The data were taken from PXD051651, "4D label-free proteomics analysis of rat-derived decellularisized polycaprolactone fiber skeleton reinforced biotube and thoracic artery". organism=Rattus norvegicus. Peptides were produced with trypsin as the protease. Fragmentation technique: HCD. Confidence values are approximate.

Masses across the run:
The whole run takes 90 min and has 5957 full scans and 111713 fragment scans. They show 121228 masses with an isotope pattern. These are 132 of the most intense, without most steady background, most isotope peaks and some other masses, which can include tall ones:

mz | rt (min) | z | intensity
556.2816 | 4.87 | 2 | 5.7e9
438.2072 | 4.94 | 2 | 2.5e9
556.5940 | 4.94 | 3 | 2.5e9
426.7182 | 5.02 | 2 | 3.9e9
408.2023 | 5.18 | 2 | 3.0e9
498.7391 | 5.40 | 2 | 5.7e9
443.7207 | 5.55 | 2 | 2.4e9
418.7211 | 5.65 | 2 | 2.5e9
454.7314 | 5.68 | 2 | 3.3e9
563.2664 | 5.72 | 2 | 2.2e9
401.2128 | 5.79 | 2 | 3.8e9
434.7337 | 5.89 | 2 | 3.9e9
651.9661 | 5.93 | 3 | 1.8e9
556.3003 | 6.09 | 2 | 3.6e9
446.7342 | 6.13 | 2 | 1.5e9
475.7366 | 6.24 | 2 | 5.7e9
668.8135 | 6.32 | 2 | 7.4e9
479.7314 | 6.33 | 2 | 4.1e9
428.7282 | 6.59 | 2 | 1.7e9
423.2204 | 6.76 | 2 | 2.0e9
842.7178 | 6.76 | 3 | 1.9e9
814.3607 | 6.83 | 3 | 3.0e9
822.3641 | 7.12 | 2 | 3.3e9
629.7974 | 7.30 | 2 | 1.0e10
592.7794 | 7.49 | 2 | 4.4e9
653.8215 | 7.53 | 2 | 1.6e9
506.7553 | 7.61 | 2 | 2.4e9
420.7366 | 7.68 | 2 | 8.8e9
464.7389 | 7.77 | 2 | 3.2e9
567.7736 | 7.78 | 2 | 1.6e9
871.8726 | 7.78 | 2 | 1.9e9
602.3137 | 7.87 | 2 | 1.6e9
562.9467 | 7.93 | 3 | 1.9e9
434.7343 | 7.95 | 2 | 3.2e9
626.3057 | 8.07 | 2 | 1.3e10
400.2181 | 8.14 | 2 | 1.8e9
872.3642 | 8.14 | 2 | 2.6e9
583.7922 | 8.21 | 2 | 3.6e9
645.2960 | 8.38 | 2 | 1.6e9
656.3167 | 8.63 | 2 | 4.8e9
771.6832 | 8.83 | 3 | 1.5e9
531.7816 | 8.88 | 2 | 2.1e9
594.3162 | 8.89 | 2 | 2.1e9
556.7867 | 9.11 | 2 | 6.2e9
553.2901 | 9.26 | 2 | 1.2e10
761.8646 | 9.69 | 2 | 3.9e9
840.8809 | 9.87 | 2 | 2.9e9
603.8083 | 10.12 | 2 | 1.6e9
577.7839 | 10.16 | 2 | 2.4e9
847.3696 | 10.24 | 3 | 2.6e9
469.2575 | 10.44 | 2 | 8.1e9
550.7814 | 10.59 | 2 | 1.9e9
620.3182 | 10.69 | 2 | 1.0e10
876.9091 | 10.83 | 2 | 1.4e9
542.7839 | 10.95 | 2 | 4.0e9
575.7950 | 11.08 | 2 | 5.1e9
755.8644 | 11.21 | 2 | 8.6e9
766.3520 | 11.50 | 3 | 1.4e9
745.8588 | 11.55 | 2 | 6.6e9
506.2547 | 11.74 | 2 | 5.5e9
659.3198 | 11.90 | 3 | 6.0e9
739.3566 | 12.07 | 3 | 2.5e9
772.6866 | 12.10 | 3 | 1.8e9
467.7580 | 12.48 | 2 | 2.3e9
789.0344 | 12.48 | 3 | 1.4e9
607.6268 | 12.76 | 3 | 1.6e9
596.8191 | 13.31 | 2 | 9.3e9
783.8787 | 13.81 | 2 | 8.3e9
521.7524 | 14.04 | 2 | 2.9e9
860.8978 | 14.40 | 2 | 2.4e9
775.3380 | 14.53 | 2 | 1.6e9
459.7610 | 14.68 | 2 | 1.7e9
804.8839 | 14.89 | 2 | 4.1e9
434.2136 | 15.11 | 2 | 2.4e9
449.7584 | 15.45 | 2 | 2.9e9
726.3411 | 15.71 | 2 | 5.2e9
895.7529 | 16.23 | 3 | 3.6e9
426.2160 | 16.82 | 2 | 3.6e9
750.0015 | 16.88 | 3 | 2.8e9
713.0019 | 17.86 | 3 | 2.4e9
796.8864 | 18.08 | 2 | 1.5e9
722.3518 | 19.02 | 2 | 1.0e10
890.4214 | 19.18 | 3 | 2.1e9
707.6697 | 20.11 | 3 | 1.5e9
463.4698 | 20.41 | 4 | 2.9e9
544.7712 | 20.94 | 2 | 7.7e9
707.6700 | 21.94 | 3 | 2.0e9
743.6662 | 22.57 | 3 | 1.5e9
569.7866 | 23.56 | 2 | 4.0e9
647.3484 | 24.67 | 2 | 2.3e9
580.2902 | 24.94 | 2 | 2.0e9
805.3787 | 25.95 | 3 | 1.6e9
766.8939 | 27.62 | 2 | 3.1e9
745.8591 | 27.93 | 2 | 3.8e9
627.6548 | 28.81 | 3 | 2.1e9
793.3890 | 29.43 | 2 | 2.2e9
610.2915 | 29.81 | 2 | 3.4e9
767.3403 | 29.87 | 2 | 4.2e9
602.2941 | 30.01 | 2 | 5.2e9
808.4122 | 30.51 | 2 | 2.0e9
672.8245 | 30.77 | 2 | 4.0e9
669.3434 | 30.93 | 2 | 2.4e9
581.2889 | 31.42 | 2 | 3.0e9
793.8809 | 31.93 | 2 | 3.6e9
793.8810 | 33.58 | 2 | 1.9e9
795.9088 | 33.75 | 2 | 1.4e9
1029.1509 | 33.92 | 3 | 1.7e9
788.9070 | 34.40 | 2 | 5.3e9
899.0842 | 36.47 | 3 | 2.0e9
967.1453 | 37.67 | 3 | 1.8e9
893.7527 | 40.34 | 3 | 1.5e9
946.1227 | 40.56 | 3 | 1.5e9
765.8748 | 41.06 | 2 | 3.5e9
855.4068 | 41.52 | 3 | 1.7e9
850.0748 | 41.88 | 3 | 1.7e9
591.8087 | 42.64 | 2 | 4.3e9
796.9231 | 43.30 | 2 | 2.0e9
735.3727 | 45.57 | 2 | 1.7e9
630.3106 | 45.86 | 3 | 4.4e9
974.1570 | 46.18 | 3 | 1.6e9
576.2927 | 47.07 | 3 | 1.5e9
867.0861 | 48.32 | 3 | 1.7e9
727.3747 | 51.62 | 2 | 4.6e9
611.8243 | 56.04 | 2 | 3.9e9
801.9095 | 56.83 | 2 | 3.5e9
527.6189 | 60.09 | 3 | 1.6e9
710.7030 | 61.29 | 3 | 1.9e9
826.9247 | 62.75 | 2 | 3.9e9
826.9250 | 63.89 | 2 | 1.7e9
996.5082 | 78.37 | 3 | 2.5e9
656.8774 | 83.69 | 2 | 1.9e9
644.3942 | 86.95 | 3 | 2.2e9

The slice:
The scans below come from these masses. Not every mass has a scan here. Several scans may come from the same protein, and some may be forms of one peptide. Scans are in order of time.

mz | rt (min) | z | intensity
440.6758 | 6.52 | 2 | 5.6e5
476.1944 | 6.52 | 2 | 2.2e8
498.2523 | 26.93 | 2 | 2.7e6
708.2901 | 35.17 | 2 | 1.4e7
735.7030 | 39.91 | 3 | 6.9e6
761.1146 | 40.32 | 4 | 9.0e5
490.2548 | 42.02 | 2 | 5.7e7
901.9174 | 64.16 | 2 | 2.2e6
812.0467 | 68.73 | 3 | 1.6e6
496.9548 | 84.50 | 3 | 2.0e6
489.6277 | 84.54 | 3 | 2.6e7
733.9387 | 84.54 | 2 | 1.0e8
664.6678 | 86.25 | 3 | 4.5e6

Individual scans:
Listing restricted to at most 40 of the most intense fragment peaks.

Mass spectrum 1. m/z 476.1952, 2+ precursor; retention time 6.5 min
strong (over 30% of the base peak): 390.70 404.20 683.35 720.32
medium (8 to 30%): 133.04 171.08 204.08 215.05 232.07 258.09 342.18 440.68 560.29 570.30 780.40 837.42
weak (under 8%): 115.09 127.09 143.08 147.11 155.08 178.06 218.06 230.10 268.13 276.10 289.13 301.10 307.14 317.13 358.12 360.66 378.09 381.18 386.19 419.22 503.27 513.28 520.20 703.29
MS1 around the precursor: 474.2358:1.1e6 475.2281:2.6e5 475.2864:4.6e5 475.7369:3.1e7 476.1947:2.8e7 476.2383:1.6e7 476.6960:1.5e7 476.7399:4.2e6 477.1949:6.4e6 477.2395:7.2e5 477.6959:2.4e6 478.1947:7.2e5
Potential peptides:
  AC(cam)C(cam)GVPC(cam)K, near certain, 99%
Peak assignments: 147.11 -> y1 +K, 307.14 -> y2 +C(cam), 404.20 -> y3 +P, 503.27 -> y4 +V, 560.29 -> y5 +G, 720.32 -> y6 +C(cam), 360.66 -> y6^2+, 440.68 -> y7^2+ +C(cam), 232.07 -> b2 +AC(cam), 289.13 -> y2-18, 703.29 -> y6-17, 204.08 -> a2, 317.13 -> C(cam)GV internal, 378.09 -> C(cam)C(cam)G internal, 133.04 -> immonium C(cam)

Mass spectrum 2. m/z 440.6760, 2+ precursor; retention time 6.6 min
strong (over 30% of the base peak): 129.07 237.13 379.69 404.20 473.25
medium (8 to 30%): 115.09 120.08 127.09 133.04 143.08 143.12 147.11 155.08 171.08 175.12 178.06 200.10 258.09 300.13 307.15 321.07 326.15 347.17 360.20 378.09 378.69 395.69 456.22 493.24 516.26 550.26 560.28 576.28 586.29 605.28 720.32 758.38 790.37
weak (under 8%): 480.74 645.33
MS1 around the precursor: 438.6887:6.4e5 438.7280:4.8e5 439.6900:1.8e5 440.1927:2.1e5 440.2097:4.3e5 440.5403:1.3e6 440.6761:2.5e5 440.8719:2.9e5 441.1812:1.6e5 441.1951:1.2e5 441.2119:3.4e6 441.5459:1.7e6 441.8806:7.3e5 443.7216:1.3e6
Relative to scan 1, this peptide measures about 71.04 Da lighter. The two peak together, so the shorter may have broken off the longer in the ion source. Recurring here: that scan's y1, y2, y3, y5 and y6.
Potential peptides:
  C(cam)C(cam)GVPC(cam)K, near certain, 99%
Peak assignments: 147.11 -> y1 +K, 307.15 -> y2 +C(cam), 404.20 -> y3 +P, 560.28 -> y5 +GV, 720.32 -> y6 +C(cam), 321.07 -> b2 +C(cam)C(cam), 378.09 -> b3 +G, 133.04 -> a1

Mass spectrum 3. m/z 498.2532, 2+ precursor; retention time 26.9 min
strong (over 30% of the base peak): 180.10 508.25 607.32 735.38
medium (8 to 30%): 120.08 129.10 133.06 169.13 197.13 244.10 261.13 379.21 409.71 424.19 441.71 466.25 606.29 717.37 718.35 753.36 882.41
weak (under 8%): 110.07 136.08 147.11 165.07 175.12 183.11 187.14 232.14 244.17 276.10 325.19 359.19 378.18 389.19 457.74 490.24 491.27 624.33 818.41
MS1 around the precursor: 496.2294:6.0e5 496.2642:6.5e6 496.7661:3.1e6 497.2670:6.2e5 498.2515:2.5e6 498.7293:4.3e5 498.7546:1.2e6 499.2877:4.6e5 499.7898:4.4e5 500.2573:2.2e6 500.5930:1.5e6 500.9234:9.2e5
Potential peptides:
  LM(ox)QVEFGR, near certain, 99%
Peak assignments: 175.12 -> y1 +R, 232.14 -> y2 +G, 379.21 -> y3 +F, 508.25 -> y4 +E, 607.32 -> y5 +V, 735.38 -> y6 +Q, 882.41 -> y7 +M(ox), 441.71 -> y7^2+, 261.13 -> b2 +LM(ox), 389.19 -> b3 +Q, 490.24 -> y4-18, 717.37 -> y6-18, 718.35 -> y6-17, 359.19 -> y6-18^2+, 818.41 -> y7-64, 409.71 -> y7-64^2+, 197.13 -> b2-64, 325.19 -> b3-64, 466.25 -> p-64^2+, 276.10 -> M(ox)Q internal, 120.08 -> immonium F

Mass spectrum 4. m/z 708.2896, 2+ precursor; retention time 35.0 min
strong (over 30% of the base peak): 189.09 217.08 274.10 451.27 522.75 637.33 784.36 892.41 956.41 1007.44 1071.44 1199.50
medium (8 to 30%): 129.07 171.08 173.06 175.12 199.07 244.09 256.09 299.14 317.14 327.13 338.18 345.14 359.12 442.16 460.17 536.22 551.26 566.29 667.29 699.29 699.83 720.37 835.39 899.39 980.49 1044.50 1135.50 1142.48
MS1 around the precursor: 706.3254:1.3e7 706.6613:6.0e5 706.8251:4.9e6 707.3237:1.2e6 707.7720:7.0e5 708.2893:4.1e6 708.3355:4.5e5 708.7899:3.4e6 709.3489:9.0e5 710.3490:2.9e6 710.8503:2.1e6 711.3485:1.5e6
Potential peptides:
  TDGADGDM(ox)ADLYR, near certain, 99%
Peak assignments: 175.12 -> y1 +R, 338.18 -> y2 +Y, 451.27 -> y3 +L, 566.29 -> y4 +D, 637.33 -> y5 +A, 784.36 -> y6 +M(ox), 899.39 -> y7 +D, 956.41 -> y8 +G, 1071.44 -> y9 +D, 536.22 -> y9^2+, 1142.48 -> y10 +A, 1199.50 -> y11 +G, 217.08 -> b2 +TD, 274.10 -> b3 +G, 345.14 -> b4 +A, 460.17 -> b5 +D, 720.37 -> y6-64, 835.39 -> y7-64, 892.41 -> y8-64, 1007.44 -> y9-64, 1135.50 -> y11-64, 199.07 -> b2-18, 256.09 -> b3-18, 327.13 -> b4-18, 442.16 -> b5-18, 189.09 -> a2, 317.14 -> a4, 699.29 -> p-18^2+, 129.07 -> GA internal, 173.06 -> DG internal, 244.09 -> DGA internal, 359.12 -> DGAD internal

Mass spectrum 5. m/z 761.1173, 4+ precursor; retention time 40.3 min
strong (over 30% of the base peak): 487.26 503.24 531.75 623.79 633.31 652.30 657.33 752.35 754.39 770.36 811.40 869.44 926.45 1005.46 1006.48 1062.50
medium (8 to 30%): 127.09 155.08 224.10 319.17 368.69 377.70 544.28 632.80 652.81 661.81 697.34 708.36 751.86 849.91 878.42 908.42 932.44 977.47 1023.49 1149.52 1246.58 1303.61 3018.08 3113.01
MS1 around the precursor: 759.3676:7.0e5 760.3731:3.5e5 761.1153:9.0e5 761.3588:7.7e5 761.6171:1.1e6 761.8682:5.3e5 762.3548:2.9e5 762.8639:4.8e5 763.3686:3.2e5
Potential peptides:
  GETGDIGPMGLP(ox)GRDGIPGSPGDPGKDGGFGR at M+2, long shot, 25%
  GETGDIGPMGLPGRDGIP(ox)GSPGDPGKDGGFGR at M+2, long shot, 25%
The doubt is over which residue is modified.
Peak assignments (top candidate): 368.69 -> y7^2+, 503.24 -> y10^2+ +DPG, 1062.50 -> y11 +G, 531.75 -> y11^2+, 1246.58 -> y13 +SP, 623.79 -> y13^2+, 1303.61 -> y14 +G, 652.30 -> y14^2+, 1006.48 -> y21^2+, 932.44 -> b20-17^2+

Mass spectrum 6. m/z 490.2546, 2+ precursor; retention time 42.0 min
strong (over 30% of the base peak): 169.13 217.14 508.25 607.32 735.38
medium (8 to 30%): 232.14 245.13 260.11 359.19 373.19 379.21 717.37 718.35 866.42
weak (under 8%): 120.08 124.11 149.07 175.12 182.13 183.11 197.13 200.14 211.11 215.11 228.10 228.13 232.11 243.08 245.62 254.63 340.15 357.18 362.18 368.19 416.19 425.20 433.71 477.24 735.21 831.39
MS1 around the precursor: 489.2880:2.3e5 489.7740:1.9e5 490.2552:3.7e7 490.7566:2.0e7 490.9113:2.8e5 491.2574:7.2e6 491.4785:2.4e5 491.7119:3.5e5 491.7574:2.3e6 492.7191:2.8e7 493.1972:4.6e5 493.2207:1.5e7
Against scan 3, this peptide measures about 16.00 Da lighter. Recurring here: that scan's y1, y2, y3, y4, y5 and y6. Moved by the same mass, divided by the ion's charge: scan 3's b2 to 245.13, b3 to 373.19, y7 to 866.42, y7^2+ to 433.71.
Potential peptides:
  LMQVEFGR, near certain, 99%
Peak assignments: 175.12 -> y1 +R, 232.14 -> y2 +G, 379.21 -> y3 +F, 508.25 -> y4 +E, 254.63 -> y4^2+, 607.32 -> y5 +V, 735.38 -> y6 +Q, 368.19 -> y6^2+, 866.42 -> y7 +M, 433.71 -> y7^2+, 245.13 -> b2 +LM, 373.19 -> b3 +Q, 215.11 -> y2-17, 362.18 -> y3-17, 245.62 -> y4-18^2+, 717.37 -> y6-18, 718.35 -> y6-17, 359.19 -> y6-18^2+, 425.20 -> y7-17^2+, 217.14 -> a2, 200.14 -> QV-28 internal, 228.13 -> QV internal, 260.11 -> MQ internal, 357.18 -> QVE internal, 120.08 -> immonium F

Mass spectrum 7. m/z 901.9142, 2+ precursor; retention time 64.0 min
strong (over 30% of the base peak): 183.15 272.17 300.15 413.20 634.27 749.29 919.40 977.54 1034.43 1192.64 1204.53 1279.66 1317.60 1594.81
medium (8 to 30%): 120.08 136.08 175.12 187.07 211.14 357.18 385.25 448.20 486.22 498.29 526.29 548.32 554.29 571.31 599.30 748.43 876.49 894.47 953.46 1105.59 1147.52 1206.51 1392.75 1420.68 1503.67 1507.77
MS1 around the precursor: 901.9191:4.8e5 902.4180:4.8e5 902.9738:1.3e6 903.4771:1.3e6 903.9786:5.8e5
Potential peptides:
  GELGEIGLDGLDGEEGDK, near certain, 99%
Peak assignments: 448.20 -> y4, 634.27 -> y6 +GE, 749.29 -> y7 +D, 919.40 -> y9 +GL, 1034.43 -> y10 +D, 1147.52 -> y11 +L, 1204.53 -> y12 +G, 1317.60 -> y13 +I, 1503.67 -> y15 +GE, 187.07 -> b2 +GE, 300.15 -> b3 +L, 357.18 -> b4 +G, 486.22 -> b5 +E, 599.30 -> b6 +I, 571.31 -> a6

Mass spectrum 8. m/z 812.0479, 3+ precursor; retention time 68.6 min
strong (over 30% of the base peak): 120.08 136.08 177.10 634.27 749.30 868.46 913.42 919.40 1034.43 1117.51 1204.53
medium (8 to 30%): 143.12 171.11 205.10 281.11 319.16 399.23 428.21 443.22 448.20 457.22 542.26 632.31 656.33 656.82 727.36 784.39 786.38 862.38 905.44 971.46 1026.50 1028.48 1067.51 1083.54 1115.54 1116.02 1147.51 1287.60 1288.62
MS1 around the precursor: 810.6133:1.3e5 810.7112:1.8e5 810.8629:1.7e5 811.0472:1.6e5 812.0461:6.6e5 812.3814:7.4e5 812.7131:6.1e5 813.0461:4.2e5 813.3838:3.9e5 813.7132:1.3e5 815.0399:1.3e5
Relative to scan 7, this peptide measures about 631.31 Da heavier. Shared peaks include that scan's y4, y6, y7, y9, y10, y11 and y12. Moved by the same mass: scan 7's b5 to 1117.51 (b11 here).
Potential peptides:
  GFP(ox)GEKGELGEIGLDGLDGEEGDK, toss-up, 55%
Peak assignments: 319.16 -> y3 +GDK, 448.20 -> y4 +E, 634.27 -> y6 +GE, 749.30 -> y7 +D, 862.38 -> y8 +L, 919.40 -> y9 +G, 1034.43 -> y10 +D, 1147.51 -> y11 +L, 1204.53 -> y12 +G, 205.10 -> b2 +GF, 632.31 -> b6, 1117.51 -> b11, 457.22 -> b9-18^2+, 971.46 -> b10-17, 177.10 -> a2, 143.12 -> LG-28 internal, 171.11 -> LG internal, 399.23 -> IGLD internal, 428.21 -> P(ox)GEK internal, 120.08 -> immonium F

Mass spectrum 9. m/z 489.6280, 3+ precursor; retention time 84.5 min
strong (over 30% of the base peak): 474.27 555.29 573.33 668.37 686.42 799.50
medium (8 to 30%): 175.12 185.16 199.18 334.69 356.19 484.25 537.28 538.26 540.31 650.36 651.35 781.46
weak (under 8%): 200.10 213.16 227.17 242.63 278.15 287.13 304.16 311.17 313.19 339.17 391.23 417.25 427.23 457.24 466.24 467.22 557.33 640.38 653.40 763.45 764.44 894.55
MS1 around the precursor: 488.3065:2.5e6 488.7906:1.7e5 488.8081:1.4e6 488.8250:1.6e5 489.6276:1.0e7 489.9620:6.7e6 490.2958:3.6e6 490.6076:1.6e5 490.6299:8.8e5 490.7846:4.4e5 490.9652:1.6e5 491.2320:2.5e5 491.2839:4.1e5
Potential peptides:
  QAGVQALILVGLER, near certain, 99%
Peak assignments: 175.12 -> y1 +R, 304.16 -> y2 +E, 417.25 -> y3 +L, 474.27 -> y4 +G, 573.33 -> y5 +V, 686.42 -> y6 +L, 799.50 -> y7 +I, 200.10 -> b2 +QA, 356.19 -> b4 +GV, 484.25 -> b5 +Q, 555.29 -> b6 +A, 668.37 -> b7 +L, 781.46 -> b8 +I, 287.13 -> y2-17, 457.24 -> y4-17, 339.17 -> b4-17, 466.24 -> b5-18, 467.22 -> b5-17, 537.28 -> b6-18, 538.26 -> b6-17, 650.36 -> b7-18, 651.35 -> b7-17, 763.45 -> b8-18, 764.44 -> b8-17, 640.38 -> a7, 185.16 -> LV-28 internal, 199.18 -> LI-28 internal, 213.16 -> LV internal, 227.17 -> LI internal, 313.19 -> QAL internal

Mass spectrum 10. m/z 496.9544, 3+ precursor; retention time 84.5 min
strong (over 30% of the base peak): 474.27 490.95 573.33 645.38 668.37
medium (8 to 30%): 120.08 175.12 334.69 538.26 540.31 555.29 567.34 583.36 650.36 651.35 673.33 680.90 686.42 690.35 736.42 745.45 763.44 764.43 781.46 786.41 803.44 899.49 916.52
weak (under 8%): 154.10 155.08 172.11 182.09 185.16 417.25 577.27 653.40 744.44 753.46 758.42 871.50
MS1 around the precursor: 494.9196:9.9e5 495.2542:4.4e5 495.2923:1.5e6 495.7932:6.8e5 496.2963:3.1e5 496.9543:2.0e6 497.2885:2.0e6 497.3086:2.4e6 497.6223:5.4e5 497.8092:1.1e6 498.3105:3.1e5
Potential peptides: unknown

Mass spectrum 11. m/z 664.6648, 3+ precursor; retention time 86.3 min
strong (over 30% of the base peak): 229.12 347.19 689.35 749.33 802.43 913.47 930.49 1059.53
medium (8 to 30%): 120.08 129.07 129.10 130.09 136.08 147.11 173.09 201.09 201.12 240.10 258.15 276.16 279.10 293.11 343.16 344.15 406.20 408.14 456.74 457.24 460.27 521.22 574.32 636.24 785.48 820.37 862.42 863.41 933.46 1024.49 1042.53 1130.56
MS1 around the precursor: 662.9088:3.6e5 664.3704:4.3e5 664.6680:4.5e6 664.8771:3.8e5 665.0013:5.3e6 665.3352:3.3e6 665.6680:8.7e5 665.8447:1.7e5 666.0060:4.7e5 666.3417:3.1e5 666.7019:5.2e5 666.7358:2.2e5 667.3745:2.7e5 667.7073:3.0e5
Potential peptides:
  LDLDYELAEQLDNIAEK, near certain, 99%
Peak assignments: 147.11 -> y1 +K, 276.16 -> y2 +E, 347.19 -> y3 +A, 460.27 -> y4 +I, 574.32 -> y5 +N, 689.35 -> y6 +D, 802.43 -> y7 +L, 930.49 -> y8 +Q, 1059.53 -> y9 +E, 1130.56 -> y10 +A, 229.12 -> b2 +LD, 749.33 -> b6, 862.42 -> b7 +L, 933.46 -> b8 +A, 129.10 -> y1-18, 130.09 -> y1-17, 258.15 -> y2-18, 913.47 -> y8-17, 456.74 -> y8-18^2+, 201.12 -> a2, 173.09 -> AE-28 internal, 201.09 -> AE internal, 279.10 -> DY internal, 293.11 -> YE internal, 343.16 -> LDN internal, 344.15 -> DLD internal, 406.20 -> YEL internal, 408.14 -> DYE internal, 521.22 -> LDYE internal, 136.08 -> immonium Y

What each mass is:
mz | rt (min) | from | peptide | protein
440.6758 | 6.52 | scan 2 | C(cam)C(cam)GVPC(cam)K | Col6a3
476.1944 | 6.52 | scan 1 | AC(cam)C(cam)GVPC(cam)K | Col6a3
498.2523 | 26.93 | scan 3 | LM(ox)QVEFGR | Col6a3
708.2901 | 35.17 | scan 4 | TDGADGDM(ox)ADLYR | Col6a3
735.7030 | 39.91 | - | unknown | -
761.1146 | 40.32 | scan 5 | GETGDIGPMGLP(ox)GRDGIPGSPGDPGKDGGFGR at M+2 (only a guess) | Col6a3, if the peptide is right
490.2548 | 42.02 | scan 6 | LMQVEFGR | Col6a3
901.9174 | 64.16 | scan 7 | GELGEIGLDGLDGEEGDK | Col6a3
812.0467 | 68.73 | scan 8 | GFP(ox)GEKGELGEIGLDGLDGEEGDK (uncertain) | Col6a3, if the peptide is right
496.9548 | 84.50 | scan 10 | unknown | -
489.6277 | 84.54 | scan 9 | QAGVQALILVGLER | Col6a3
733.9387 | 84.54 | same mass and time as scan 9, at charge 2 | QAGVQALILVGLER | Col6a3
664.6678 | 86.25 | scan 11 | LDLDYELAEQLDNIAEK | Col6a3

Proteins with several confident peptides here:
- Scans 1, 2, 3, 4, 6, 7, 9 and 11: 7 peptides of Collagen alpha-3(VI) chain (Col6a3, A0A8I6AHL9). These scans cover residues 1949-1961, 1968-1981, 1988-1995, 2008-2032 and 2101-2118 of its 3316 residues. Scans 5 and 8 may belong here too.